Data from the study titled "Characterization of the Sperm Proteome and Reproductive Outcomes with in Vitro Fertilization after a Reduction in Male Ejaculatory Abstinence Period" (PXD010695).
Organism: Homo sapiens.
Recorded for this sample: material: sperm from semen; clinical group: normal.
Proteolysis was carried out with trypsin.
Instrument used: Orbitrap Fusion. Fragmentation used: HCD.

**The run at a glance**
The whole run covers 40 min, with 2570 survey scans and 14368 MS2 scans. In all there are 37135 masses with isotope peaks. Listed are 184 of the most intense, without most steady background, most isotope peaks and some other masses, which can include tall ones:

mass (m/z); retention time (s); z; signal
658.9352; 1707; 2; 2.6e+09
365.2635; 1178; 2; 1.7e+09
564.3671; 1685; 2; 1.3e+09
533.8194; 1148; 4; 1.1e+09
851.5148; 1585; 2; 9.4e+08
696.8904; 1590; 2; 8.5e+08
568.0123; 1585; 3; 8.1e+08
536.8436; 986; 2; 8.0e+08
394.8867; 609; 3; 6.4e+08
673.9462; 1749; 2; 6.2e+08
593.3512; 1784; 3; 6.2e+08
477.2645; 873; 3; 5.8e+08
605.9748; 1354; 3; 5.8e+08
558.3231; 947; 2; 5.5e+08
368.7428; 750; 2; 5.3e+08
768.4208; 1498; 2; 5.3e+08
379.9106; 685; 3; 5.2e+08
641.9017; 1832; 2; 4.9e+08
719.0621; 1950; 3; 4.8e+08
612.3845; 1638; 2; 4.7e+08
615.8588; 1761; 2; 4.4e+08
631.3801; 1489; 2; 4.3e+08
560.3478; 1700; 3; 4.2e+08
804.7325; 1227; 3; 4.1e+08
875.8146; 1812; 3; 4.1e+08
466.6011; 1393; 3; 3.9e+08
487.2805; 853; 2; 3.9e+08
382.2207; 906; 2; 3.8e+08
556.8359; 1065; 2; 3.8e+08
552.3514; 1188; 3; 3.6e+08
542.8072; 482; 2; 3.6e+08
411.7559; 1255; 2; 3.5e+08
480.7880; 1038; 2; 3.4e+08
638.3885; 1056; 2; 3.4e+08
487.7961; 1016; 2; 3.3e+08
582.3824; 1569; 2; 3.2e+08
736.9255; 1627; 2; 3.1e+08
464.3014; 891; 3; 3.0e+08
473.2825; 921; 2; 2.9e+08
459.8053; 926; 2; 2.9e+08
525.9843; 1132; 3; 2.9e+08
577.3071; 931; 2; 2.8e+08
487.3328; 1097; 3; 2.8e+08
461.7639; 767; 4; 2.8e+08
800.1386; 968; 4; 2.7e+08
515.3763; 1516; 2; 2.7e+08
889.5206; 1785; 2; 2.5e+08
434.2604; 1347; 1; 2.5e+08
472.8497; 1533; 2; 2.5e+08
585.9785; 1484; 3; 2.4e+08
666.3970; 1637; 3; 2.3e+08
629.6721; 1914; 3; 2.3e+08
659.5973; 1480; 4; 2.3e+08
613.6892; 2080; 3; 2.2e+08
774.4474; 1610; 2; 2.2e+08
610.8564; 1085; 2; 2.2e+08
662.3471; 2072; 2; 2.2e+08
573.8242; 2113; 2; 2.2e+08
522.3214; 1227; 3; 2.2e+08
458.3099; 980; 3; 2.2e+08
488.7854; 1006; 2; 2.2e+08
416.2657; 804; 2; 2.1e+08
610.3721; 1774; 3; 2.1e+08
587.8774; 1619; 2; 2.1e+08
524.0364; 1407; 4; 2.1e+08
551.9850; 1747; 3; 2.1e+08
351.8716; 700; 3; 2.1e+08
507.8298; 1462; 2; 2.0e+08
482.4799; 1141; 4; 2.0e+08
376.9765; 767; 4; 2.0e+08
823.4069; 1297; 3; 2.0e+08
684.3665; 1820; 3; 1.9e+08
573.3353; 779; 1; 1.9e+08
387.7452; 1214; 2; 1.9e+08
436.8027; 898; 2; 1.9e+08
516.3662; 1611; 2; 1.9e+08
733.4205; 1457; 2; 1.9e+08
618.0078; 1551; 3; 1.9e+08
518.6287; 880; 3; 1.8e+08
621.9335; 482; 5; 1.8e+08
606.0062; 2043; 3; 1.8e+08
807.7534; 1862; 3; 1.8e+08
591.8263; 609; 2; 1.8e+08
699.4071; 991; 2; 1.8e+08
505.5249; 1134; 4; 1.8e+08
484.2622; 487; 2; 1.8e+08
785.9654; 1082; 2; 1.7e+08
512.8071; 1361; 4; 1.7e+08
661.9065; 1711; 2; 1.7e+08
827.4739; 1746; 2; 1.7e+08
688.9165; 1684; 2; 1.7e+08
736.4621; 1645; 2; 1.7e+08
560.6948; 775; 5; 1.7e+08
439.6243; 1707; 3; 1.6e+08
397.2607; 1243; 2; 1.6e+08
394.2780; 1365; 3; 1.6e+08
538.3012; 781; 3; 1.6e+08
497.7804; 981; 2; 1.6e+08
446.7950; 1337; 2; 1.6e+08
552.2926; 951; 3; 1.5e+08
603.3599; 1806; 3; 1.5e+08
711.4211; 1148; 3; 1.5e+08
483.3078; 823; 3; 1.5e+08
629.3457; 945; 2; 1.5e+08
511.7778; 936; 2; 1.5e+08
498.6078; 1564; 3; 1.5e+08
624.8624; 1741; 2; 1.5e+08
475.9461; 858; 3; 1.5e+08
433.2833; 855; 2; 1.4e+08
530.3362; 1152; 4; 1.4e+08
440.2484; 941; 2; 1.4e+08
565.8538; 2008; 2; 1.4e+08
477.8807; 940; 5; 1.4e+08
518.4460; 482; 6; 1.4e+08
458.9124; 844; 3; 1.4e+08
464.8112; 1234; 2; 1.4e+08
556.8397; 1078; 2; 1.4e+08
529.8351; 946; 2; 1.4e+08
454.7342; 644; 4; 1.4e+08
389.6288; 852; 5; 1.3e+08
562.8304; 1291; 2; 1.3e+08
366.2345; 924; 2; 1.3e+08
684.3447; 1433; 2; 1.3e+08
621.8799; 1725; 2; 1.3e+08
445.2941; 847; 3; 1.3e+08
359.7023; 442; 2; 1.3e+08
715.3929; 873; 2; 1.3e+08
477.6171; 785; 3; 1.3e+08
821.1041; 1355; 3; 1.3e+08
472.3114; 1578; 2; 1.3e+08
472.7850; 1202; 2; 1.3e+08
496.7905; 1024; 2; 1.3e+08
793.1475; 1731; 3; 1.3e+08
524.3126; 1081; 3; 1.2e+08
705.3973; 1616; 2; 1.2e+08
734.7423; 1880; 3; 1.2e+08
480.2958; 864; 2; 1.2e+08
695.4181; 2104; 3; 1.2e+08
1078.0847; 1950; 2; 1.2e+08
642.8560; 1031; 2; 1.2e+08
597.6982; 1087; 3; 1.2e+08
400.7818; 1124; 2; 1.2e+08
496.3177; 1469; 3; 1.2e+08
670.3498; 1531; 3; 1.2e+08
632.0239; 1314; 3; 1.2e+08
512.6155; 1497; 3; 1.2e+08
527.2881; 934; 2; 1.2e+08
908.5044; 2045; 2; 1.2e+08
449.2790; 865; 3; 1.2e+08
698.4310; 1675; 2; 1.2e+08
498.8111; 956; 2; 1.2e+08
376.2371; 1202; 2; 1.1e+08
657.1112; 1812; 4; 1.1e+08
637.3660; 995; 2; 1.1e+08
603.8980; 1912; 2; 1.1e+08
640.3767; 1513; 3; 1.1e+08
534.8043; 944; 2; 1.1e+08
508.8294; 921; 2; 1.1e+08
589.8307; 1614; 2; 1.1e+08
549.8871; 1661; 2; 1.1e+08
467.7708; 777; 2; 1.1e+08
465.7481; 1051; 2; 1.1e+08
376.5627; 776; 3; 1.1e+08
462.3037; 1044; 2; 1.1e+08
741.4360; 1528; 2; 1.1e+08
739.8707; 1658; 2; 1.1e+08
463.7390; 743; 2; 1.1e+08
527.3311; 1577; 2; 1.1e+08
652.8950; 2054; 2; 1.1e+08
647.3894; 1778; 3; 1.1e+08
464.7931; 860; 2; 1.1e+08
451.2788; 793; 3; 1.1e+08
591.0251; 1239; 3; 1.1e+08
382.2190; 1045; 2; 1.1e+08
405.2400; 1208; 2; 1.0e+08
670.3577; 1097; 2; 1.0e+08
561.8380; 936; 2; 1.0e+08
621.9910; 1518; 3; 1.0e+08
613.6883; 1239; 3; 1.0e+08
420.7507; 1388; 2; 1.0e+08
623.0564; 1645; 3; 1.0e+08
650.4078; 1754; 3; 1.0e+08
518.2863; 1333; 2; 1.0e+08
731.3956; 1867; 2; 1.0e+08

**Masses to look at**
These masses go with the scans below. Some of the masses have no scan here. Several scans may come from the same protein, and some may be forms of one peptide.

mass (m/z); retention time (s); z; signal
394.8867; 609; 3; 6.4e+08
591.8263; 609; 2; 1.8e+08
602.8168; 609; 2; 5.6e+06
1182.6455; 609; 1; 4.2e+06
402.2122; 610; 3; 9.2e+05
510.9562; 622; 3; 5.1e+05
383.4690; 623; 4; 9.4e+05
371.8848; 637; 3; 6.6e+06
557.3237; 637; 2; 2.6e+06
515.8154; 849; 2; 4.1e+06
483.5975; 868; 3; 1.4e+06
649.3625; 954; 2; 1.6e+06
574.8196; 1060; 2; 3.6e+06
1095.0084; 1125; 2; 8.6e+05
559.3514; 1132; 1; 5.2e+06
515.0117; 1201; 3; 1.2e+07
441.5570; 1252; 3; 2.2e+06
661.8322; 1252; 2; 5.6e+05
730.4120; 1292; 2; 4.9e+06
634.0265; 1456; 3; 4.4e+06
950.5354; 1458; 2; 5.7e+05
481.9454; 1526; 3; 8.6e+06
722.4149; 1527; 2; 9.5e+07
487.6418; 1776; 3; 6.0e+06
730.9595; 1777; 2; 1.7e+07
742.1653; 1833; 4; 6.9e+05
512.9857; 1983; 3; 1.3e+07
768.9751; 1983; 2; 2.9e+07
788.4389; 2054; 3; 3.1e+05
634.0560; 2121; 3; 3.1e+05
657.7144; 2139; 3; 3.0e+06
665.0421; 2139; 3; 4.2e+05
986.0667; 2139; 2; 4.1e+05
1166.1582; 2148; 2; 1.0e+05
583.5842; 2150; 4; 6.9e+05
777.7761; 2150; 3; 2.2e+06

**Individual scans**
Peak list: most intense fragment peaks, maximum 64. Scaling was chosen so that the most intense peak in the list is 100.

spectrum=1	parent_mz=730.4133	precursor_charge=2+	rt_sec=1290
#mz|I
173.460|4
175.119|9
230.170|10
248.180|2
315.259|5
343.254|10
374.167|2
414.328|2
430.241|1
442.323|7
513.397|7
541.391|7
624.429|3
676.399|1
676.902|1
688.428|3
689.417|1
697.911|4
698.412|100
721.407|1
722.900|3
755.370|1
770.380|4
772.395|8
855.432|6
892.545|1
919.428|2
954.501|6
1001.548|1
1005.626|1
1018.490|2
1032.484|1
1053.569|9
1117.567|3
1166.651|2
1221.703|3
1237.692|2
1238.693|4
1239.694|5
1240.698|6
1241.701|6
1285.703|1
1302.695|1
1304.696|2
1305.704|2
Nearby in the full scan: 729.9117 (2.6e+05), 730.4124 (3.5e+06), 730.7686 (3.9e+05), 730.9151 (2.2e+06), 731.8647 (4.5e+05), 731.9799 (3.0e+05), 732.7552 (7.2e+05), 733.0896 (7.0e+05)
Candidate: [TMT6plex]-IVVM[Oxidation]PGGGITDR [90%]
Labelled peaks:
| m/z | ion |
|---|---|
| 698.412 | parent-CH4SO 2+ |
| 230.170 | whole tag |
| 343.254 | b1 |
| 1053.569 | y11-CH4SO |
| 175.119 | y1 |
| 772.395 | y8 |
| 541.391 | b3 |
| 442.323 | b2 |
| 513.397 | a3 |
| 954.501 | y10-CH4SO |
| 855.432 | y9-CH4SO |
| 315.259 | a1 |
| 688.428 | b4 |
| 624.429 | b4-CH4SO |
| 1221.703 | b11-CH4SO |
| 1117.567 | y11 |
| 414.328 | a2 |
| 919.428 | y9 |
| 1018.490 | y10 |
| 374.167 | y3-NH3 |
| 1285.703 | b11 |
| 892.545 | b8-CH4SO |
| 755.370 | y8-NH3 |
| 1005.626 | b9-CH4SO |
| 721.407 | parent-H2O 2+ |

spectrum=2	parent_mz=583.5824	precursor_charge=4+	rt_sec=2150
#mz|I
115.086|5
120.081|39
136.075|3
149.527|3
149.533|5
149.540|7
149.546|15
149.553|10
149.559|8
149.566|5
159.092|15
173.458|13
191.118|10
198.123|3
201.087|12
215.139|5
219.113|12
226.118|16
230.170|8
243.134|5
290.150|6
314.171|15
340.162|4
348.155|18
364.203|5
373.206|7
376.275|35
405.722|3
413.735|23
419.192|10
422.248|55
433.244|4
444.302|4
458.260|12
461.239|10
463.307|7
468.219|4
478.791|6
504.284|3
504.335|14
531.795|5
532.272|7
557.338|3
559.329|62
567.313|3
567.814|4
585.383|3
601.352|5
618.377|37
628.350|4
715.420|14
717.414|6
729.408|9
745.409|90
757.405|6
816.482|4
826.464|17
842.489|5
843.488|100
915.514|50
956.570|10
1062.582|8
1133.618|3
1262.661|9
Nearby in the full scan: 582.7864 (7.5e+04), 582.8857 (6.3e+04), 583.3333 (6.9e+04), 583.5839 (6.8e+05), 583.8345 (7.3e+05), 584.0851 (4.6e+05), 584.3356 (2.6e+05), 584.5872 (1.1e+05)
Candidate: [TMT6plex]-TIDWVAFAEIIPQNQK[TMT6plex] [99%]
Labelled peaks:
| m/z | ion |
|---|---|
| 843.488 | y5 |
| 745.409 | b4 |
| 559.329 | b3 |
| 422.248 | y5 2+ |
| 915.514 | b6 |
| 120.081 | imm(F) |
| 618.377 | y3 |
| 376.275 | y1 |
| 413.735 | y5-NH3 2+ |
| 348.155 | internal FAE |
| 826.464 | b5-H2O |
| 226.118 | internal PQ |
| 314.171 | internal AEI |
| 159.092 | imm(W) |
| 504.335 | y2 |
| 201.087 | internal AE |
| 219.113 | internal AF |
| 461.239 | internal FAEI |
| 956.570 | y6 |
| 191.118 | internal AF-CO |
| 419.192 | internal AFAE |
| 1262.661 | b9 |
| 729.408 | y4-NH3 |
| 1062.582 | b7 |
| 230.170 | whole tag |
| 478.791 | y6 2+ |
| 717.414 | a4 |
| 290.150 | internal AFA |
| 215.139 | internal EI-CO |
| 243.134 | internal EI |
| 601.352 | y3-NH3 |
| 444.302 | b2 |
| 340.162 | internal PQN |
| 468.219 | internal PQNQ |
| 1133.618 | b8 |
| 198.123 | internal PQ-CO |

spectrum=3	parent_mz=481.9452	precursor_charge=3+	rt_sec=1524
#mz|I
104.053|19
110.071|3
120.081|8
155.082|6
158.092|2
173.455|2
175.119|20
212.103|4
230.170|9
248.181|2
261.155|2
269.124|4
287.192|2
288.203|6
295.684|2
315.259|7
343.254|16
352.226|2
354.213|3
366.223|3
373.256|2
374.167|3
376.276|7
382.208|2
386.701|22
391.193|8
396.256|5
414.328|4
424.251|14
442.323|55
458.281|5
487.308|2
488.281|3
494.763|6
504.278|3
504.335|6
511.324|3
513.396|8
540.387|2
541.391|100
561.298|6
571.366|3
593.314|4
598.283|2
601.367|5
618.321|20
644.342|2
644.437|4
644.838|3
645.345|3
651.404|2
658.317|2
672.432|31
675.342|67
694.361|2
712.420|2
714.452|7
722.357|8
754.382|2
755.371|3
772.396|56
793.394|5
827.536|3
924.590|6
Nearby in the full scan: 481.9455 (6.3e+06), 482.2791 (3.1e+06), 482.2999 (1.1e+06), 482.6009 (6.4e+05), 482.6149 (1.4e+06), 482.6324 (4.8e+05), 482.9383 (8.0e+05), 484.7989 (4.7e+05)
Against scan 1, the neutral mass is about 16.00 Da lighter. Shared peaks include that scan's b1, b2, b3, y1 and y8. Moved by the same mass: scan 1's b4 to 672.432.
Candidate: [TMT6plex]-IVVMPGGGITDR [99%]
Labelled peaks:
| m/z | ion |
|---|---|
| 541.391 | b3 |
| 675.342 | y7 |
| 772.396 | y8 |
| 442.323 | b2 |
| 672.432 | b4 |
| 386.701 | y8 2+ |
| 175.119 | y1 |
| 618.321 | y6 |
| 104.053 | imm(M) |
| 343.254 | b1 |
| 230.170 | whole tag |
| 513.396 | a3 |
| 391.193 | y3 |
| 315.259 | a1 |
| 155.082 | internal PG |
| 561.298 | y5 |
| 269.124 | internal PGGG |
| 644.437 | a4 |
| 212.103 | internal PGG |
| 414.328 | a2 |
| 755.371 | y8-NH3 |
| 504.278 | y4 |
| 374.167 | y3-NH3 |
| 754.382 | y8-H2O |
| 382.208 | internal PGGGI |
| 158.092 | y1-NH3 |
| 658.317 | y7-NH3 |
Likely co-fragmented peptide: [TMT6plex]-GHPPLLLDVVR (3+), giving y3 373.256, b2 424.251, y4 488.281, y5 601.367, y6 714.452, y7 827.536, y8 924.590

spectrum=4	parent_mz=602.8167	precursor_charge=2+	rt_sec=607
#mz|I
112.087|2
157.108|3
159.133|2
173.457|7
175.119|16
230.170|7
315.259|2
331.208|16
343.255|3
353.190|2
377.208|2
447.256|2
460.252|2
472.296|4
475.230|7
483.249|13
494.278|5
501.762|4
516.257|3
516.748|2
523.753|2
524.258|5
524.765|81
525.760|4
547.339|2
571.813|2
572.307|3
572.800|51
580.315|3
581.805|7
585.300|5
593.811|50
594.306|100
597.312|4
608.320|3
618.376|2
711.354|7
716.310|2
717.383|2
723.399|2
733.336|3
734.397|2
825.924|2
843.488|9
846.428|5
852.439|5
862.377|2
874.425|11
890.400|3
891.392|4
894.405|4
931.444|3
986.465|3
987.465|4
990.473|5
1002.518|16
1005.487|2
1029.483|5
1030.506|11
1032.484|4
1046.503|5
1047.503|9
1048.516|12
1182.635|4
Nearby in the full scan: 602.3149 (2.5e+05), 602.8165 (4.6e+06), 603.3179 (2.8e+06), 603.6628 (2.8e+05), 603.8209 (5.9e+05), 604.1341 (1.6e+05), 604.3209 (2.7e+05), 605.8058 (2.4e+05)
Candidate: [TMT6plex]-IENHEGVR and a sodium ion in place of a proton (+21.982 Da), position not fixed by the fragments [90%]
Labelled peaks:
| m/z | ion |
|---|---|
| 594.306 | parent-NH3 2+ |
| 593.811 | parent-H2O 2+ |
| 175.119 | y1 |
| 331.208 | y3 |
| 1002.518 | a7 |
| 874.425 | b5 |
| 1030.506 | b7 |
| 711.354 | y6 |
| 230.170 | whole tag |
| 494.278 | b2 |
| 846.428 | a5 |
| 597.312 | y5 |
| 931.444 | b6 |
| 157.108 | y1-H2O |
| 608.320 | b3 |
| 343.255 | b1 |
| 315.259 | a1 |
| 862.377 | y7 |
| 460.252 | y4 |
| 112.087 | imm(R-NH3) |

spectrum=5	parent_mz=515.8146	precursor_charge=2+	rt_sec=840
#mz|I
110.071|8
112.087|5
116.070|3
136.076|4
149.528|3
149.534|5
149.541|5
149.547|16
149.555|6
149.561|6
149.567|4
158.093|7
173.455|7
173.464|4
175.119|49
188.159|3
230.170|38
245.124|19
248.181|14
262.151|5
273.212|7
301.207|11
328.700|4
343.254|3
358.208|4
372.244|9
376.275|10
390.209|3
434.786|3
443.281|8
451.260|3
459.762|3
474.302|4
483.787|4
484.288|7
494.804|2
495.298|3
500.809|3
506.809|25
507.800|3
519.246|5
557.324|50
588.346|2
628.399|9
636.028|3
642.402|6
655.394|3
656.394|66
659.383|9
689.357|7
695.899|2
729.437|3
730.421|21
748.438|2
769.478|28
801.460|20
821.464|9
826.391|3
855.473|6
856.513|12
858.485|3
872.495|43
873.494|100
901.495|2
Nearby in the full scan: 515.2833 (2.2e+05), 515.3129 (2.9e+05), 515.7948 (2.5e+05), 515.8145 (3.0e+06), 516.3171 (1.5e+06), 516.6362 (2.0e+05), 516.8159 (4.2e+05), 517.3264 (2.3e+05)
Candidate: [TMT6plex]-AAANVISR [99%]
Labelled peaks:
| m/z | ion |
|---|---|
| 656.394 | b5 |
| 557.324 | b4 |
| 175.119 | y1 |
| 230.170 | whole tag |
| 769.478 | b6 |
| 506.809 | parent-H2O 2+ |
| 730.421 | y7 |
| 245.124 | y2-NH3 |
| 856.513 | b7 |
| 301.207 | b1 |
| 628.399 | a5 |
| 659.383 | y6 |
| 372.244 | b2 |
| 443.281 | b3 |
| 158.093 | y1-NH3 |
| 273.212 | a1 |
| 262.151 | y2 |
| 112.087 | imm(R-NH3) |
| 358.208 | y3-NH3 |
| 474.302 | y4 |
| 588.346 | y5 |
Likely co-fragmented peptide: [TMT6plex]-LVAESQR (2+), giving y3 390.209, b4 642.402, y6 689.357, b5 729.437

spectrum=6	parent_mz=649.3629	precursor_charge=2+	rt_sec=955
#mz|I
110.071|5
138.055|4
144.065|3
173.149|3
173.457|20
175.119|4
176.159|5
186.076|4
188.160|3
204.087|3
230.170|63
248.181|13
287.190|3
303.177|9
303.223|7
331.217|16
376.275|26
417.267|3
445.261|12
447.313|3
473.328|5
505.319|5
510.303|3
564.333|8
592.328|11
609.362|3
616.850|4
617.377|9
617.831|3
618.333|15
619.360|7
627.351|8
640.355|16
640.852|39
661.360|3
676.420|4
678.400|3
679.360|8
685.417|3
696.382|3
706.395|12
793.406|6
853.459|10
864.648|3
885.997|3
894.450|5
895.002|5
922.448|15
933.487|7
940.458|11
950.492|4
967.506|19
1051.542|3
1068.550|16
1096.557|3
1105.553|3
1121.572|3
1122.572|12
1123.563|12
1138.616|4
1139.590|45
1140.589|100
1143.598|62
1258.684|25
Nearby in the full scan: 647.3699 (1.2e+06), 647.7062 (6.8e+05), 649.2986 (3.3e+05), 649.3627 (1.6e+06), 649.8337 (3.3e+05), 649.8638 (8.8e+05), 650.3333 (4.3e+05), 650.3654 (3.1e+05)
Candidate: [TMT6plex]-TNFSNEK[TMT6plex] [99%]
Labelled peaks:
| m/z | ion |
|---|---|
| 230.170 | whole tag |
| 640.852 | parent-NH3 2+ |
| 376.275 | y1 |
| 967.506 | y6 |
| 640.355 | parent-H2O 2+ |
| 331.217 | b1 |
| 922.448 | b6 |
| 706.395 | y4 |
| 445.261 | b2 |
| 592.328 | b3 |
| 853.459 | y5 |
| 679.360 | b4 |
| 564.333 | a3 |
| 303.223 | a1 |
| 619.360 | y3 |
| 793.406 | b5 |
| 505.319 | y2 |
| 894.450 | a6 |
| 417.267 | a2 |

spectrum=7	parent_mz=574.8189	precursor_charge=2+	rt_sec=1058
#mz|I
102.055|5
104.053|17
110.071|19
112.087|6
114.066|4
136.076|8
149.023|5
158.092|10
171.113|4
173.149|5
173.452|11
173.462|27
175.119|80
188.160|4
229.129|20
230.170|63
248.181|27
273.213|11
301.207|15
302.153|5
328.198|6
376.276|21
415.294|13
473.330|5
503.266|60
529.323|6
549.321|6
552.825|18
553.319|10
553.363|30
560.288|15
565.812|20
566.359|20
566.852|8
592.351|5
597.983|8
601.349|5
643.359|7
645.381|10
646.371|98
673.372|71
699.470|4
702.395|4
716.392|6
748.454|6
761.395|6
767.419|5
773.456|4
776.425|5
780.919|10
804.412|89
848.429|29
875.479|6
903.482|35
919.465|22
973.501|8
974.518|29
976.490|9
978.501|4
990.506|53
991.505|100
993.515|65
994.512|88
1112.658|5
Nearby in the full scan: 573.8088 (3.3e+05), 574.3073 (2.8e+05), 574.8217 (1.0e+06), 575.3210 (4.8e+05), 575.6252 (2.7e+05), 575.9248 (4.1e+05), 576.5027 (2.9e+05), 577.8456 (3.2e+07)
Candidate: [TMT6plex]-ASDGIMVAR [99%]
Labelled peaks:
| m/z | ion |
|---|---|
| 646.371 | y6 |
| 804.412 | b6 |
| 175.119 | y1 |
| 673.372 | b5 |
| 230.170 | whole tag |
| 503.266 | b3 |
| 903.482 | b7 |
| 848.429 | y8 |
| 974.518 | b8 |
| 565.812 | parent-H2O 2+ |
| 229.129 | y2-NH3 |
| 104.053 | imm(M) |
| 301.207 | b1 |
| 560.288 | b4 |
| 273.213 | a1 |
| 645.381 | a5 |
| 158.092 | y1-NH3 |
| 761.395 | y7 |
| 112.087 | imm(R-NH3) |
| 328.198 | y3-NH3 |
| 302.153 | internal GIM |
| 171.113 | internal GI |

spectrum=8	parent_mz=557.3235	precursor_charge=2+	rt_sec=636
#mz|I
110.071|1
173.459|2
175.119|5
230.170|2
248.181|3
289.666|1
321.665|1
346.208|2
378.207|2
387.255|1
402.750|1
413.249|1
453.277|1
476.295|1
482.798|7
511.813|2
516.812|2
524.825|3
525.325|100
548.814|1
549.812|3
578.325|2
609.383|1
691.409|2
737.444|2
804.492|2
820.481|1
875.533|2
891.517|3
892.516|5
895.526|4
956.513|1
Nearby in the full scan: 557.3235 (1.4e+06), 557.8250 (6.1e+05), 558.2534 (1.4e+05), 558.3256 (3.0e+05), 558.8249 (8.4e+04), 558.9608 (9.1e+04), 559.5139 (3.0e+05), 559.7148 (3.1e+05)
Candidate: [TMT6plex]-M[Oxidation]QHLIAR [90%]
Labelled peaks:
| m/z | ion |
|---|---|
| 525.325 | parent-CH4SO 2+ |
| 175.119 | y1 |
| 230.170 | whole tag |
| 875.533 | b6-CH4SO |
| 578.325 | b3-CH4SO |
| 691.409 | b4-CH4SO |
| 737.444 | y6 |
| 804.492 | b5-CH4SO |
| 378.207 | b4 2+ |
| 609.383 | y5 |
| 110.071 | imm(H) |
| 548.814 | parent-NH3 2+ |

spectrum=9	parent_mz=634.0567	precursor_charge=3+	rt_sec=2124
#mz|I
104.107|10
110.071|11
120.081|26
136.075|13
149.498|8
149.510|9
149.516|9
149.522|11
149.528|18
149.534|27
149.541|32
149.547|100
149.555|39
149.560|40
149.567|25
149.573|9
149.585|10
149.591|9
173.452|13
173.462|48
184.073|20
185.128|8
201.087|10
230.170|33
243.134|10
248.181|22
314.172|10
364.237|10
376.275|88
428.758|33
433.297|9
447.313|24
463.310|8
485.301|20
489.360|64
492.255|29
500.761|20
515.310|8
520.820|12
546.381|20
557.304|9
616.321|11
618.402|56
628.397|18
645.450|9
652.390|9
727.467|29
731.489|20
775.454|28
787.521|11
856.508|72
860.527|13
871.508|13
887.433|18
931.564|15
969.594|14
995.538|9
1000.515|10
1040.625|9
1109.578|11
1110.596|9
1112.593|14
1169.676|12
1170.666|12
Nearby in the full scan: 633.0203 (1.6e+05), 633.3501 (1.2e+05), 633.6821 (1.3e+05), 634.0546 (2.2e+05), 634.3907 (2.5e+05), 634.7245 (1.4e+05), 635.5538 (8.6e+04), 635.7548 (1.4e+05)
Candidate: not identified
Several fragments fit a peptide of similar m/z: [TMT6plex]-DGLEDQLLAAVVAK[TMT6plex] (3+), giving y1 376.275, y2 447.313, y3 546.381, y4 645.450, y6 787.521, b6 887.433, b7 1000.515

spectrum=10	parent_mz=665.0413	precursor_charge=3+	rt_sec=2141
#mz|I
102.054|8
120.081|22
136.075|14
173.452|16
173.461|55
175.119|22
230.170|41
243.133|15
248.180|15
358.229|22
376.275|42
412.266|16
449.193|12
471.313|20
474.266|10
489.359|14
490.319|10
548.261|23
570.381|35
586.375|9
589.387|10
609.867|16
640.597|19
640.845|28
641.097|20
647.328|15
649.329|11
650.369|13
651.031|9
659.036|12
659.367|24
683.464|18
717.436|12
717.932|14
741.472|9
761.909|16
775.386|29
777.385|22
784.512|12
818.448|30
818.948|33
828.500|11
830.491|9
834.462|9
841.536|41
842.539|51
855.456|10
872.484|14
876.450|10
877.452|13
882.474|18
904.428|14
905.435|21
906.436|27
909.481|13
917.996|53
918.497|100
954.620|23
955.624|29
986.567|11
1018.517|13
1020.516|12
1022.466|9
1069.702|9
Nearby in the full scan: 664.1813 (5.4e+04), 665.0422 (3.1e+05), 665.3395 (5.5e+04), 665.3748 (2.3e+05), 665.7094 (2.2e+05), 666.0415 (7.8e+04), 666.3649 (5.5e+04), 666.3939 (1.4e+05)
Candidate: [TMT6plex]-QIVLTGILEQVVNC[Carbamidomethyl]R and a sodium ion in place of a proton (+21.982 Da), position not fixed by the fragments [90%]
Labelled peaks:
| m/z | ion |
|---|---|
| 841.536 | b6 |
| 230.170 | whole tag |
| 570.381 | b3 |
| 818.948 | y14 2+ isotope |
| 818.448 | y14 2+ |
| 775.386 | y6 |
| 659.367 | parent-NH3 3+ |
| 548.261 | y4 |
| 954.620 | b7 |
| 175.119 | y1 |
| 358.229 | b1 |
| 471.313 | b2 |
| 683.464 | b4 |
| 761.909 | y13 2+ |
| 647.328 | y5 |
| 784.512 | b5 |
| 449.193 | y3 |
| 659.036 | parent-H2O 3+ |
| 1022.466 | y8-NH3 |

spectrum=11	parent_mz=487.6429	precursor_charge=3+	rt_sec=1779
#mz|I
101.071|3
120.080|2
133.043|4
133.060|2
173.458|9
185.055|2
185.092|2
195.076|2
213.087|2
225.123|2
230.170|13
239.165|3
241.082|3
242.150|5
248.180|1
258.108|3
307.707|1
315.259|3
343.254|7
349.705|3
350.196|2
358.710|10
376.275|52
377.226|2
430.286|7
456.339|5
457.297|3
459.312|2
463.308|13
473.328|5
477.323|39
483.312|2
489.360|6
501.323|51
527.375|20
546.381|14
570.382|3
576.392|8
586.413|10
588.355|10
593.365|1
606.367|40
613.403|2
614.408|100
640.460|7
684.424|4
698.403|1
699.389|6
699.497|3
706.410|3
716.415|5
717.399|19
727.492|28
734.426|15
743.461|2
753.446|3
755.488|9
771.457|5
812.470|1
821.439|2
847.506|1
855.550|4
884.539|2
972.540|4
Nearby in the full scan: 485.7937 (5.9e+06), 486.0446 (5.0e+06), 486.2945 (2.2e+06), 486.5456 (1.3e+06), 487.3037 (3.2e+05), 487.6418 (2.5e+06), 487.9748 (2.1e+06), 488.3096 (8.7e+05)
Candidate: [TMT6plex]-LSALLQETK[TMT6plex] [99%]
Labelled peaks:
| m/z | ion |
|---|---|
| 614.408 | b4 |
| 376.275 | y1 |
| 501.323 | b3 |
| 606.367 | y3 |
| 477.323 | y2 |
| 727.492 | b5 |
| 717.399 | y4-NH3 |
| 734.426 | y4 |
| 230.170 | whole tag |
| 358.710 | y4-H2O 2+ |
| 588.355 | y3-H2O |
| 586.413 | a4 |
| 430.286 | b2 |
| 343.254 | b1 |
| 716.415 | y4-H2O |
| 473.328 | a3 |
| 242.150 | internal LQ |
| 855.550 | b6 |
| 258.108 | internal QE |
| 699.497 | a5 |
| 239.165 | y2 2+ |
| 315.259 | a1 |
| 101.071 | imm(Q) |
| 483.312 | b3-H2O |
| 459.312 | y2-H2O |
| 847.506 | y5 |

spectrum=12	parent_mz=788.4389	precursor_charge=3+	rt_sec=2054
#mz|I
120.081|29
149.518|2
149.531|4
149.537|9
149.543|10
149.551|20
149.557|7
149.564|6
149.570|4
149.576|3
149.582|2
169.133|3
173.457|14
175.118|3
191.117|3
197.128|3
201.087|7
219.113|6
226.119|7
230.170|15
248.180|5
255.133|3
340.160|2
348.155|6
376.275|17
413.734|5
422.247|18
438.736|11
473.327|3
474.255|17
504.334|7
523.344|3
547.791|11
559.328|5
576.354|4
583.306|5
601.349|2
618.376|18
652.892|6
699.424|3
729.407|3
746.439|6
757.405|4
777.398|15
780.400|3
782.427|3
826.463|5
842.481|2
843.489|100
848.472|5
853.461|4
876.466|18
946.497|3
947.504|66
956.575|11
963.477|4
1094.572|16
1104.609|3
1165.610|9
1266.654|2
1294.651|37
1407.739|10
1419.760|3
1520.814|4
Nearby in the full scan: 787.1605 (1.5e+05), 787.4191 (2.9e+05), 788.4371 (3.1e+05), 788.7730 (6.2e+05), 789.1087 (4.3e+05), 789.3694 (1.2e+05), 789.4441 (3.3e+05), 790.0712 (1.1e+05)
Compared with scan 2, the neutral mass is about 31.99 Da heavier. The peaks in common include that scan's b3, y1, y2, y3, y5, y5 2+ and y6. Moved by the same mass: scan 2's b4 to 777.398, b6 to 947.504, b7 to 1094.572, b8 to 1165.610, b9 to 1294.651.
Candidate: [TMT6plex]-TIDW[Dioxidation]VAFAEIIPQNQK[TMT6plex] [90%]
Labelled peaks:
| m/z | ion |
|---|---|
| 843.489 | y5 |
| 947.504 | b6 |
| 1294.651 | b9 |
| 120.081 | imm(F) |
| 422.247 | y5 2+ |
| 876.466 | b5 |
| 618.376 | y3 |
| 376.275 | y1 |
| 1094.572 | b7 |
| 230.170 | whole tag |
| 777.398 | b4 |
| 956.575 | y6 |
| 1407.739 | b10 |
| 1165.610 | b8 |
| 504.334 | y2 |
| 201.087 | internal AE |
| 226.119 | internal PQ |
| 746.439 | y4 |
| 219.113 | internal AF |
| 348.155 | internal FAE |
| 559.328 | b3 |
| 826.463 | y5-NH3 |
| 848.472 | a5 |
| 413.734 | y5-NH3 2+ |
| 1520.814 | b11 |
| 782.427 | parent-H2O 3+ |
| 729.407 | y4-NH3 |
| 191.117 | internal AF-CO |
| 1266.654 | a9 |
| 601.349 | y3-NH3 |
| 340.160 | internal PQN |

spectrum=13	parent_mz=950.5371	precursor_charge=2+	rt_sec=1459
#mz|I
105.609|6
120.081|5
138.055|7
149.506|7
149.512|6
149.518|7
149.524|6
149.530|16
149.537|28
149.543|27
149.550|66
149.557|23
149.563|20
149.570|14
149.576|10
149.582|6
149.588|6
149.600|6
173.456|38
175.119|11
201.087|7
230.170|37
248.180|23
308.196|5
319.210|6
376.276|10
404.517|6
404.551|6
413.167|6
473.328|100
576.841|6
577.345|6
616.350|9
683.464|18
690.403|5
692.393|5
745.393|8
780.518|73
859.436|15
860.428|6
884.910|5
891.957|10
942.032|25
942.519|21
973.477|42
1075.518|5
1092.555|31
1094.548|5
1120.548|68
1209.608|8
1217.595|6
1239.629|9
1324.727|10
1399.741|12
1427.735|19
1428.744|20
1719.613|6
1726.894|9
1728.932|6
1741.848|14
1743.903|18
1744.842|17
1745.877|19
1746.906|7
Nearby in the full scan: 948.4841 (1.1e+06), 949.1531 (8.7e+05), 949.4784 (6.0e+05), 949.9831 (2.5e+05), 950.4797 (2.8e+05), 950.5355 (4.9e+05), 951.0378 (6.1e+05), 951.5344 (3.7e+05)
Candidate: [Acetyl]-SEK[TMT6plex]ENNFPPLPK[TMT6plex] [99%]
Labelled peaks:
| m/z | ion |
|---|---|
| 473.328 | y2 |
| 780.518 | y5 |
| 1120.548 | b7 |
| 973.477 | b6 |
| 230.170 | whole tag |
| 1092.555 | a7 |
| 1428.744 | b10 isotope |
| 1427.735 | b10 |
| 683.464 | y4 |
| 859.436 | b5 |
| 1399.741 | a10 |
| 376.276 | y1 |
| 616.350 | b3 |
| 745.393 | b4 |
| 1217.595 | b8 |
| 308.196 | internal PPL |
| 120.081 | imm(F) |

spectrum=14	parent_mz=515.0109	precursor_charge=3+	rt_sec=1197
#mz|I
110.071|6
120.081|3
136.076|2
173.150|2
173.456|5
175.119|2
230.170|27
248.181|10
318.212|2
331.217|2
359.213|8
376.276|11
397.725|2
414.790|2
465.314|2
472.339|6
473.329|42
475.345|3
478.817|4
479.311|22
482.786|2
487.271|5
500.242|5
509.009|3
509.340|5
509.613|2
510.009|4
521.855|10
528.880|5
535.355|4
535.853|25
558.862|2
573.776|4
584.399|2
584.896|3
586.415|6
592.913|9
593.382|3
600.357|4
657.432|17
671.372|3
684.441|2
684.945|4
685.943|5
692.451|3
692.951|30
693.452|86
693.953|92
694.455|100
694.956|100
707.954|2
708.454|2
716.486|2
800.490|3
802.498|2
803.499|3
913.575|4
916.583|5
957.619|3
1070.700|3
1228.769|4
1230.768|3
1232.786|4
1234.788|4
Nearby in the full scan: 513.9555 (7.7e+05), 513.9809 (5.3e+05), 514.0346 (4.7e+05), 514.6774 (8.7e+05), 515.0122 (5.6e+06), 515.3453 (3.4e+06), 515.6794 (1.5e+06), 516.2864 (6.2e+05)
Candidate: [TMT6plex]-EIQK[TMT6plex]LPK[TMT6plex] [40%]; [TMT6plex]-EIQLK[TMT6plex]PK[TMT6plex] [35%]; other [25%]
Labelled peaks, assuming the first:
| m/z | ion |
|---|---|
| 473.329 | y2 |
| 230.170 | whole tag |
| 535.853 | b5 2+ |
| 479.311 | b4 2+ |
| 376.276 | y1 |
| 592.913 | y6 2+ |
| 359.213 | b1 |
| 586.415 | y3 |
| 472.339 | y4 2+ |
| 509.340 | parent-NH3 3+ |
| 600.357 | b3 |
| 1070.700 | b5 |
| 509.009 | parent-H2O 3+ |
| 584.896 | y6-NH3 2+ isotope |
| 957.619 | b4 |
| 331.217 | a1 |
| 584.399 | y6-NH3 2+ |

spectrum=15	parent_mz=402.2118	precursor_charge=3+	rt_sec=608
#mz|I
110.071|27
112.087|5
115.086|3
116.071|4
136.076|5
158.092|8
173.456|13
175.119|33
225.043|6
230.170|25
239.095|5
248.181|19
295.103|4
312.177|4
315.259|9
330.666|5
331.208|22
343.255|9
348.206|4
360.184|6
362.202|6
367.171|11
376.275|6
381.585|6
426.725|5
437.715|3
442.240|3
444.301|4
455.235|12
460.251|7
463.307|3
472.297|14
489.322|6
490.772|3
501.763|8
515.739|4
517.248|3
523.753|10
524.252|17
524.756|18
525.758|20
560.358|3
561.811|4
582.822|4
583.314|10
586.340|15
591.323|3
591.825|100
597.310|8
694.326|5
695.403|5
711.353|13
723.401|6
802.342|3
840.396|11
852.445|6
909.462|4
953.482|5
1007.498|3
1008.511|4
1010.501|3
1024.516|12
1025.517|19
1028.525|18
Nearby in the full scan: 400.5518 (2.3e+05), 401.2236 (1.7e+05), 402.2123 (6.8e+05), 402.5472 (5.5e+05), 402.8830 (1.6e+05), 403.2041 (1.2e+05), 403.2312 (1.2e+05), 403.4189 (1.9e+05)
Candidate: none found

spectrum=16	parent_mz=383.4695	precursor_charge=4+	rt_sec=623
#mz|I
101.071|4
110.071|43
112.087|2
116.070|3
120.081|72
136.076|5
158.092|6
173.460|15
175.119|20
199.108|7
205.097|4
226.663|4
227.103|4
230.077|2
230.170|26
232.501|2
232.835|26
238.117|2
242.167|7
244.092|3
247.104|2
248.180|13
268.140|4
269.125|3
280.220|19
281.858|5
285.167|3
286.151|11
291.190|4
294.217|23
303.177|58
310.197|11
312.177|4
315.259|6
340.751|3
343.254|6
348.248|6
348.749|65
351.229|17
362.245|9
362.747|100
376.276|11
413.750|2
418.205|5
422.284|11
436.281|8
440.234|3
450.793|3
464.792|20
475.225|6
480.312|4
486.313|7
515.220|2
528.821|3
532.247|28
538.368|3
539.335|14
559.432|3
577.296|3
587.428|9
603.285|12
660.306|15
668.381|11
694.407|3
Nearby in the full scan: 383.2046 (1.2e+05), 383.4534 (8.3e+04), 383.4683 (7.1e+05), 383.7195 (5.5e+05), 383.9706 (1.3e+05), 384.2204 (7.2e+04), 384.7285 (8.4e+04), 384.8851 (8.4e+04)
Candidate: [TMT6plex]-K[TMT6plex]HFGAGGN[Deamidated]QR [99%]
Labelled peaks:
| m/z | ion |
|---|---|
| 362.747 | b2 2+ |
| 120.081 | imm(F) |
| 303.177 | y2 |
| 110.071 | imm(H) |
| 532.247 | y5 |
| 230.170 | whole tag |
| 294.217 | b1 2+ |
| 464.792 | b4 2+ |
| 175.119 | y1 |
| 660.306 | y7 |
| 603.285 | y6 |
| 310.197 | b4 3+ |
| 286.151 | y2-NH3 |
| 587.428 | b1 |
| 436.281 | b3 2+ |
| 242.167 | b2 3+ |
| 475.225 | y4 |
| 158.092 | y1-NH3 |
| 418.205 | y3 |
| 291.190 | b3 3+ |
| 101.071 | imm(Q) |
| 205.097 | internal FG |
| 244.092 | internal N[Deamidated]Q |
| 528.821 | b6 2+ |
| 285.167 | y2-H2O |
| 559.432 | a1 |
| 230.077 | internal GGN[Deamidated] |
| 238.117 | y4 2+ |
| 112.087 | imm(R-NH3) |
| 515.220 | y5-NH3 |

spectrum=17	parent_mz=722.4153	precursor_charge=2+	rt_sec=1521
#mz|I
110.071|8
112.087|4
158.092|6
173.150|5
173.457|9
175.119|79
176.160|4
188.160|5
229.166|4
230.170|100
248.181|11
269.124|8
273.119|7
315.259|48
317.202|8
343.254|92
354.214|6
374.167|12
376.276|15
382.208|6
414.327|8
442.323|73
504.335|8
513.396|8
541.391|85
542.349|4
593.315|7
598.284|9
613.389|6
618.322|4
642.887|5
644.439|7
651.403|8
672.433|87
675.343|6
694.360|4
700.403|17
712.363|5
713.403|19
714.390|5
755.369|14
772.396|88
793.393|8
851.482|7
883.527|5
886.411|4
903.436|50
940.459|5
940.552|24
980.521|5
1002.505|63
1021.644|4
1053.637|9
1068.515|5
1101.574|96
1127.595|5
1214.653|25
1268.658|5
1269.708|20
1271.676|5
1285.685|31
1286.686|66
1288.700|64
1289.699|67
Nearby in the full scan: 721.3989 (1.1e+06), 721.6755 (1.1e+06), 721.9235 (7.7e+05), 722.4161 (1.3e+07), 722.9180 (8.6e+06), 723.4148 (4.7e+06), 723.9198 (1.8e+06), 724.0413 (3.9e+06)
Same neutral mass as scan 3, at another charge and at about the same time. Recurring here: that scan's b1, b2, b3, b4, y1, y6, y7 and y8.
Candidate: [TMT6plex]-IVVMPGGGITDR [99%]
Labelled peaks:
| m/z | ion |
|---|---|
| 230.170 | whole tag |
| 1101.574 | y11 |
| 343.254 | b1 |
| 772.396 | y8 |
| 672.433 | b4 |
| 541.391 | b3 |
| 175.119 | y1 |
| 442.323 | b2 |
| 1002.505 | y10 |
| 903.436 | y9 |
| 315.259 | a1 |
| 940.552 | b8 |
| 1269.708 | b11 |
| 713.403 | parent-H2O 2+ |
| 755.369 | y8-NH3 |
| 374.167 | y3-NH3 |
| 1053.637 | b9 |
| 269.124 | internal PGGG |
| 414.327 | a2 |
| 513.396 | a3 |
| 644.439 | a4 |
| 273.119 | y2-NH3 |
| 675.343 | y7 |
| 158.092 | y1-NH3 |
| 382.208 | internal PGGGI |
| 883.527 | b7 |
| 886.411 | y9-NH3 |
| 112.087 | imm(R-NH3) |
| 618.322 | y6 |

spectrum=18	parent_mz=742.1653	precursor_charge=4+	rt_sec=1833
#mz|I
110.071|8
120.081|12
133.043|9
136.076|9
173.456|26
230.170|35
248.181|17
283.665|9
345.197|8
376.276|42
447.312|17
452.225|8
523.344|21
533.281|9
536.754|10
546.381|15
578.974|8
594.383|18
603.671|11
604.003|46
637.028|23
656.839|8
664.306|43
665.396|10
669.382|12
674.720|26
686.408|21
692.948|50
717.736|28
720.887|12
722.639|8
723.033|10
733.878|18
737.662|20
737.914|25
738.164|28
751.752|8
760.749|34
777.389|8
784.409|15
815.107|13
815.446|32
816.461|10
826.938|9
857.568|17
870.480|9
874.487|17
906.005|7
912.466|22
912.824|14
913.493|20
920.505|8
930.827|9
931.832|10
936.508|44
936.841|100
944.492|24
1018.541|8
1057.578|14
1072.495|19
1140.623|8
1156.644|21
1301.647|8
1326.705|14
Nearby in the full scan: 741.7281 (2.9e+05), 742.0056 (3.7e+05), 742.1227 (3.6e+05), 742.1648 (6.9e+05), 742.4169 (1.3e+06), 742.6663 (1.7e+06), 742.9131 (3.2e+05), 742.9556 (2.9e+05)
Candidate: [TMT6plex]-DYGK[TMT6plex]ESQAK[TMT6plex]DVIEEYFK[TMT6plex] [99%]
Labelled peaks:
| m/z | ion |
|---|---|
| 604.003 | b10 3+ |
| 376.276 | y1 |
| 230.170 | whole tag |
| 760.749 | b14 3+ |
| 815.446 | y4 |
| 717.736 | b13 3+ |
| 738.164 | parent-NH3 4+ isotope |
| 674.720 | b12 3+ |
| 737.914 | parent-NH3 4+ |
| 944.492 | y5 |
| 637.028 | b11 3+ |
| 1156.644 | y7 |
| 523.344 | y2 |
| 686.408 | y3 |
| 737.662 | parent-H2O 4+ |
| 874.487 | y16 3+ |
| 1057.578 | y6 |
| 815.107 | b15 3+ |
| 120.081 | imm(F) |
| 669.382 | y3-NH3 |
| 136.076 | imm(Y) |
| 345.197 | b1 |
| 1140.623 | b14 2+ |
| 906.005 | y11-NH3 2+ |

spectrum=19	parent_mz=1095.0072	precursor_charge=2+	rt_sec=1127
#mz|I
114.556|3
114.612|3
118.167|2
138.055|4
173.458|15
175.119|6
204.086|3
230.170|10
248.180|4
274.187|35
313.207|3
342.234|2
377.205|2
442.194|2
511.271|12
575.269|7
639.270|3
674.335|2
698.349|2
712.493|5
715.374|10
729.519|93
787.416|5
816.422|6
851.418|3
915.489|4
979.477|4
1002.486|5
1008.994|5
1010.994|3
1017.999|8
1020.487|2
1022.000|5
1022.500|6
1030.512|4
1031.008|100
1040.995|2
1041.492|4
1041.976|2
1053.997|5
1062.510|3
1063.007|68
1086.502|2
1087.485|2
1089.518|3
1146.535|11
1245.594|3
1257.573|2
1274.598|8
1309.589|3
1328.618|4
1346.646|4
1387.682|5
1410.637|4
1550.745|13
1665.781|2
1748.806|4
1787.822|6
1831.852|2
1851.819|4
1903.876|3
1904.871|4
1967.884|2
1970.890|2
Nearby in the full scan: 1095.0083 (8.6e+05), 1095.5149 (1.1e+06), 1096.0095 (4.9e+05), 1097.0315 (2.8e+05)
Candidate: [TMT6plex]-M[Oxidation]M[Oxidation]DYLQGSGETPQTDVR [99%]
Labelled peaks:
| m/z | ion |
|---|---|
| 1063.007 | parent-CH4SO 2+ |
| 274.187 | y2 |
| 1550.745 | y14 |
| 1146.535 | y11 |
| 230.170 | whole tag |
| 715.374 | y6 |
| 1274.598 | y12 |
| 575.269 | b3-CH4SO |
| 816.422 | y7 |
| 175.119 | y1 |
| 1387.682 | y13 |
| 1002.486 | y9 |
| 1410.637 | b11-CH4SO |
| 979.477 | b6-CH4SO |
| 1851.819 | b15-CH4SO |
| 1748.806 | y16-CH4SO |
| 1309.589 | b10-CH4SO |
| 851.418 | b5-CH4SO |
| 639.270 | b3 |
| 1089.518 | y10 |
| 1665.781 | y15 |
| 1086.502 | parent-NH3 2+ |
| 377.205 | b1 |
| 442.194 | internal PQTD |
| 698.349 | y6-NH3 |
| 1257.573 | y12-NH3 |

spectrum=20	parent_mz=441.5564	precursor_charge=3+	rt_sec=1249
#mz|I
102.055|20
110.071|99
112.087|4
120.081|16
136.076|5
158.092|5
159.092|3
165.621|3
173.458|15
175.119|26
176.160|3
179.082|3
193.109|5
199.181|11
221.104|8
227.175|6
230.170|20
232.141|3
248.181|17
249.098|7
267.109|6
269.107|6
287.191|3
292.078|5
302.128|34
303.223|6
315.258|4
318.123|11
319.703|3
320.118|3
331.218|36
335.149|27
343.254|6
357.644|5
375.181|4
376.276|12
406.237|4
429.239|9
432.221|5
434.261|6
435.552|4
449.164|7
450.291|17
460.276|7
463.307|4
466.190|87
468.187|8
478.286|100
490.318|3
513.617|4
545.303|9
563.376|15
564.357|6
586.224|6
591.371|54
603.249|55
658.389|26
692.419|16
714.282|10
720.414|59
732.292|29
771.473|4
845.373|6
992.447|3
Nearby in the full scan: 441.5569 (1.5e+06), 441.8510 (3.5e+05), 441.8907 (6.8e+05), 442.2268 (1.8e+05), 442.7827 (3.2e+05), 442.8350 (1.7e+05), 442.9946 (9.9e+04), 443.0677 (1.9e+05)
Candidate: [TMT6plex]-TFLEHMC[Carbamidomethyl]R [99%]
Labelled peaks:
| m/z | ion |
|---|---|
| 478.286 | b2 |
| 110.071 | imm(H) |
| 466.190 | y3 |
| 720.414 | b4 |
| 603.249 | y4 |
| 591.371 | b3 |
| 331.218 | b1 |
| 302.128 | y4 2+ |
| 732.292 | y5 |
| 335.149 | y2 |
| 175.119 | y1 |
| 230.170 | whole tag |
| 102.055 | imm(E) |
| 450.291 | a2 |
| 692.419 | a4 |
| 120.081 | imm(F) |
| 563.376 | a3 |
| 318.123 | y2-NH3 |
| 714.282 | y5-H2O |
| 429.239 | b5 2+ |
| 249.098 | internal EH-H2O |
| 449.164 | y3-NH3 |
| 460.276 | b2-H2O |
| 269.107 | internal HM |
| 586.224 | y4-NH3 |
| 845.373 | y6 |
| 267.109 | internal EH |
| 303.223 | a1 |
| 292.078 | internal MC[Carbamidomethyl] |
| 158.092 | y1-NH3 |
| 357.644 | y5-H2O 2+ |
| 112.087 | imm(R-NH3) |
| 435.552 | parent-H2O 3+ |
| 992.447 | y7 |

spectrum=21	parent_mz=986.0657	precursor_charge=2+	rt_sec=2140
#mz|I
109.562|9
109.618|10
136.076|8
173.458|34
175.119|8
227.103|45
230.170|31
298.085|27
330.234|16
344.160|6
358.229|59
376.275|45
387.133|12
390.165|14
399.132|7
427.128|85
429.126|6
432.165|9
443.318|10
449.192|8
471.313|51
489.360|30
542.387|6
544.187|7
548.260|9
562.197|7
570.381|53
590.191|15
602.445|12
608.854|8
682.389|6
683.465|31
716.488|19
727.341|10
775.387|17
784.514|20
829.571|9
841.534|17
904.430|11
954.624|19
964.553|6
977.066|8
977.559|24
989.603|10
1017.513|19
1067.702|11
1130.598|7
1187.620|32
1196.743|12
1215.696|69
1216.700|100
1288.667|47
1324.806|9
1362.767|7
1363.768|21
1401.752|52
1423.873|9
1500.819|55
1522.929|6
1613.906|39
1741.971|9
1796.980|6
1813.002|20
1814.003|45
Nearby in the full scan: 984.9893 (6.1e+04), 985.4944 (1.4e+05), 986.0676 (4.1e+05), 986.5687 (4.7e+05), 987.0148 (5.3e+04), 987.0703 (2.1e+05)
Relative to scan 10, the neutral mass is about 21.99 Da lighter. The peaks in common include scan 10's b4, b5, b6, b7, y1, y3, y4 and y6.
Candidate: [TMT6plex]-QIVLTGILEQVVNC[Carbamidomethyl]R [99%]
Labelled peaks:
| m/z | ion |
|---|---|
| 358.229 | b1 |
| 1500.819 | y13 |
| 570.381 | b3 |
| 1401.752 | y12 |
| 471.313 | b2 |
| 1288.667 | y11 |
| 1613.906 | y14 |
| 1187.620 | y10 |
| 683.465 | b4 |
| 230.170 | whole tag |
| 977.559 | parent-NH3 2+ |
| 784.514 | b5 |
| 1017.513 | y8 |
| 954.624 | b7 |
| 841.534 | b6 |
| 775.387 | y6 |
| 330.234 | a1 |
| 1196.743 | b9 |
| 904.430 | y7 |
| 1067.702 | b8 |
| 443.318 | a2 |
| 1324.806 | b10 |
| 432.165 | y3-NH3 |
| 1423.873 | b11 |
| 548.260 | y4 |
| 175.119 | y1 |
| 449.192 | y3 |
| 977.066 | parent-H2O 2+ |
| 1130.598 | y9 |
| 1522.929 | b12 |
| 542.387 | a3 |

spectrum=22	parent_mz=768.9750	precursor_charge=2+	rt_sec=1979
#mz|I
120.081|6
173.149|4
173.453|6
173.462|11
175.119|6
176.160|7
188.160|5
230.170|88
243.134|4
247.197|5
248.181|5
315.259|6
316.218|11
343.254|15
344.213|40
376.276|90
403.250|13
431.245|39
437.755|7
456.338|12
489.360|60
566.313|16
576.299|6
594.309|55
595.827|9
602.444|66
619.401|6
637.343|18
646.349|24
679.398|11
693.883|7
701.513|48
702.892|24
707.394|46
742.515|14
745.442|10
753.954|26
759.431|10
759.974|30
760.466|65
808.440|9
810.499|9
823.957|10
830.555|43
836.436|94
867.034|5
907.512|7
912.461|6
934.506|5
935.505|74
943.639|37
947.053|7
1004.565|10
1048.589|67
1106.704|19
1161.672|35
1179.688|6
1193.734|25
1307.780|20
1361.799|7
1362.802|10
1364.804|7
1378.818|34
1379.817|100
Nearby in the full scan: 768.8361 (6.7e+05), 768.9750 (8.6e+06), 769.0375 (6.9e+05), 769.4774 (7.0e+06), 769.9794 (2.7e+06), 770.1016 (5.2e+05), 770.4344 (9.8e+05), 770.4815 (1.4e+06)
Candidate: [TMT6plex]-NSYLEVLLK[TMT6plex] [99%]
Labelled peaks:
| m/z | ion |
|---|---|
| 836.436 | b5 |
| 376.276 | y1 |
| 230.170 | whole tag |
| 935.505 | b6 |
| 1048.589 | b7 |
| 602.444 | y3 |
| 760.466 | parent-NH3 2+ |
| 489.360 | y2 |
| 594.309 | b3 |
| 701.513 | y4 |
| 707.394 | b4 |
| 830.555 | y5 |
| 344.213 | b1 |
| 431.245 | b2 |
| 943.639 | y6 |
| 1161.672 | b8 |
| 759.974 | parent-H2O 2+ |
| 1193.734 | y8 |
| 1106.704 | y7 |
| 566.313 | a3 |
| 403.250 | a2 |
| 316.218 | a1 |
| 679.398 | a4 |
| 808.440 | a5 |
| 907.512 | a6 |
| 576.299 | b3-H2O |
| 243.134 | internal LE |

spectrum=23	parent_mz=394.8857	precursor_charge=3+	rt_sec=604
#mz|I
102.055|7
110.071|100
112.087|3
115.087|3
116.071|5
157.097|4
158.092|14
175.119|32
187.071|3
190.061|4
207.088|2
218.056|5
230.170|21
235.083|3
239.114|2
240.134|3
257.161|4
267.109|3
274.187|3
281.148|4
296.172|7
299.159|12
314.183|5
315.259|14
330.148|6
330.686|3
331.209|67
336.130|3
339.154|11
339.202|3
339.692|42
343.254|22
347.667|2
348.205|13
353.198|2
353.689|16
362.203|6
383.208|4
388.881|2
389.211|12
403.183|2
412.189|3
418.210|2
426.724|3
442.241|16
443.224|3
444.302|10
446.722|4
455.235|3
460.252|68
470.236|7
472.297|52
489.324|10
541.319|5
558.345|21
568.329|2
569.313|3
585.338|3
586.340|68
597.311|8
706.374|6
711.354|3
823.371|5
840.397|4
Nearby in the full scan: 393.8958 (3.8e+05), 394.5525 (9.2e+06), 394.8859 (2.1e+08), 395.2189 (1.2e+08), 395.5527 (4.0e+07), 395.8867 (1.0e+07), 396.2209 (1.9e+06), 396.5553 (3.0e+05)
Relative to scan 4, the neutral mass is about 21.98 Da lighter. Recurring here: that scan's b1, y1, y3, y4, y5 and y6. Shifted by that mass: scan 4's b2 to 472.297, b3 to 586.340, y7 to 840.397.
Candidate: [TMT6plex]-IENHEGVR [99%]
Labelled peaks:
| m/z | ion |
|---|---|
| 110.071 | imm(H) |
| 460.252 | y4 |
| 586.340 | b3 |
| 331.209 | y3 |
| 472.297 | b2 |
| 175.119 | y1 |
| 343.254 | b1 |
| 230.170 | whole tag |
| 558.345 | a3 |
| 353.689 | b4-NH3 2+ |
| 442.241 | y4-H2O |
| 158.092 | y1-NH3 |
| 315.259 | a1 |
| 389.211 | parent-NH3 3+ |
| 299.159 | y5 2+ |
| 444.302 | a2 |
| 597.311 | y5 |
| 102.055 | imm(E) |
| 706.374 | b4-NH3 |
| 362.203 | b4 2+ |
| 823.371 | y7-NH3 |
| 314.183 | y3-NH3 |
| 840.397 | y7 |
| 446.722 | b6-NH3 2+ |
| 257.161 | y2-NH3 |
| 157.097 | internal GV |
| 187.071 | internal EG |
| 455.235 | b6 2+ |
| 569.313 | b3-NH3 |
| 426.724 | b5 2+ |
| 412.189 | y7-NH3 2+ |
| 711.354 | y6 |
| 274.187 | y2 |
| 443.224 | y4-NH3 |
| 267.109 | internal HE |
| 112.087 | imm(R-NH3) |
| 418.210 | b5-NH3 2+ |
| 353.198 | b4-H2O 2+ |
| 388.881 | parent-H2O 3+ |
| 568.329 | b3-H2O |
| 347.667 | y6-NH3 2+ |
| 239.114 | internal HE-CO |

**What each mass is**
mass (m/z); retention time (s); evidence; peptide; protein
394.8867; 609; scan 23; [TMT6plex]-IENHEGVR; PKM
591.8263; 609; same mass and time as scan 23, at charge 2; [TMT6plex]-IENHEGVR; PKM
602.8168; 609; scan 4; [TMT6plex]-IENHEGVR with a sodium ion in place of a proton (+21.982 Da); the site is not settled; PKM
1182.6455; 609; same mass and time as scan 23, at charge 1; [TMT6plex]-IENHEGVR; PKM
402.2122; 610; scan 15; not assigned; -
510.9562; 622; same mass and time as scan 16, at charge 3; [TMT6plex]-K[TMT6plex]HFGAGGN[Deamidated]QR; VPS35
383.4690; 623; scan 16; [TMT6plex]-K[TMT6plex]HFGAGGN[Deamidated]QR; VPS35
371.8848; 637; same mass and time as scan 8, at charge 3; [TMT6plex]-M[Oxidation]QHLIAR; PKM
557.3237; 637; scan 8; [TMT6plex]-M[Oxidation]QHLIAR; PKM
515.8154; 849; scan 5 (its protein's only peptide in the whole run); [TMT6plex]-AAANVISR; RBKS (rests on one peptide)
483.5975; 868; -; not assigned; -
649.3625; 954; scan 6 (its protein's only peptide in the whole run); [TMT6plex]-TNFSNEK[TMT6plex]; ACYP2 (rests on one peptide)
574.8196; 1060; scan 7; [TMT6plex]-ASDGIMVAR; PKM
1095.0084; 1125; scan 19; [TMT6plex]-M[Oxidation]M[Oxidation]DYLQGSGETPQTDVR; GANAB
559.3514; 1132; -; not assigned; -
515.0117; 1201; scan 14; [TMT6plex]-EIQK[TMT6plex]LPK[TMT6plex] (only a guess); -
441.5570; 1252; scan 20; [TMT6plex]-TFLEHMC[Carbamidomethyl]R; PKM
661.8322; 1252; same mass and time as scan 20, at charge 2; [TMT6plex]-TFLEHMC[Carbamidomethyl]R; PKM
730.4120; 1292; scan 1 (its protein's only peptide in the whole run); [TMT6plex]-IVVM[Oxidation]PGGGITDR; CUTC (rests on one peptide)
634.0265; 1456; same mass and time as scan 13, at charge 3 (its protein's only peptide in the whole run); [Acetyl]-SEK[TMT6plex]ENNFPPLPK[TMT6plex]; SCAMP4 (rests on one peptide)
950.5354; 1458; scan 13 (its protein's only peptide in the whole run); [Acetyl]-SEK[TMT6plex]ENNFPPLPK[TMT6plex]; SCAMP4 (rests on one peptide)
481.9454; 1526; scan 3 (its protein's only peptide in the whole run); [TMT6plex]-IVVMPGGGITDR; CUTC (rests on one peptide)
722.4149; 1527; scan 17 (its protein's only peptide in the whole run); [TMT6plex]-IVVMPGGGITDR; CUTC (rests on one peptide)
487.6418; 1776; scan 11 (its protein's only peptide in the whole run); [TMT6plex]-LSALLQETK[TMT6plex]; USO1 (rests on one peptide)
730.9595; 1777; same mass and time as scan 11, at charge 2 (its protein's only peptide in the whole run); [TMT6plex]-LSALLQETK[TMT6plex]; USO1 (rests on one peptide)
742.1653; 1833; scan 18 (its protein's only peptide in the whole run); [TMT6plex]-DYGK[TMT6plex]ESQAK[TMT6plex]DVIEEYFK[TMT6plex]; RPS12 (rests on one peptide)
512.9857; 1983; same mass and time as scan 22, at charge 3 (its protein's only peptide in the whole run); [TMT6plex]-NSYLEVLLK[TMT6plex]; PDIA6 (rests on one peptide)
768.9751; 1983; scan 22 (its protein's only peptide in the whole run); [TMT6plex]-NSYLEVLLK[TMT6plex]; PDIA6 (rests on one peptide)
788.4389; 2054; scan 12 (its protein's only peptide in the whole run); [TMT6plex]-TIDW[Dioxidation]VAFAEIIPQNQK[TMT6plex]; ATP5PD (rests on one peptide)
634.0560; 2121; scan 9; not assigned; -
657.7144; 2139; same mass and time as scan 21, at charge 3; [TMT6plex]-QIVLTGILEQVVNC[Carbamidomethyl]R; VPS35
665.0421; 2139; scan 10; [TMT6plex]-QIVLTGILEQVVNC[Carbamidomethyl]R + a sodium ion in place of a proton (+21.982 Da) (site open); VPS35
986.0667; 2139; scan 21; [TMT6plex]-QIVLTGILEQVVNC[Carbamidomethyl]R; VPS35
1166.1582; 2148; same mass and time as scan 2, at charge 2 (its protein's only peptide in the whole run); [TMT6plex]-TIDWVAFAEIIPQNQK[TMT6plex]; ATP5PD (rests on one peptide)
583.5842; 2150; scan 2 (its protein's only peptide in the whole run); [TMT6plex]-TIDWVAFAEIIPQNQK[TMT6plex]; ATP5PD (rests on one peptide)
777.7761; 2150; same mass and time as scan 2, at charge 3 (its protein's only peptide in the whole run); [TMT6plex]-TIDWVAFAEIIPQNQK[TMT6plex]; ATP5PD (rests on one peptide)

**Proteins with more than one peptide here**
- Scans 4, 7, 8, 20 and 23: 4 peptides of Pyruvate kinase PKM (PKM, P14618). These scans cover residues 25-32, 271-278, 286-294 and 377-383 of its 531 residues.
- Scans 10, 16 and 21: 2 peptides of Vacuolar protein sorting-associated protein 35 (VPS35, Q96QK1). These scans cover residues 240-254 and 515-524 of its 796 residues.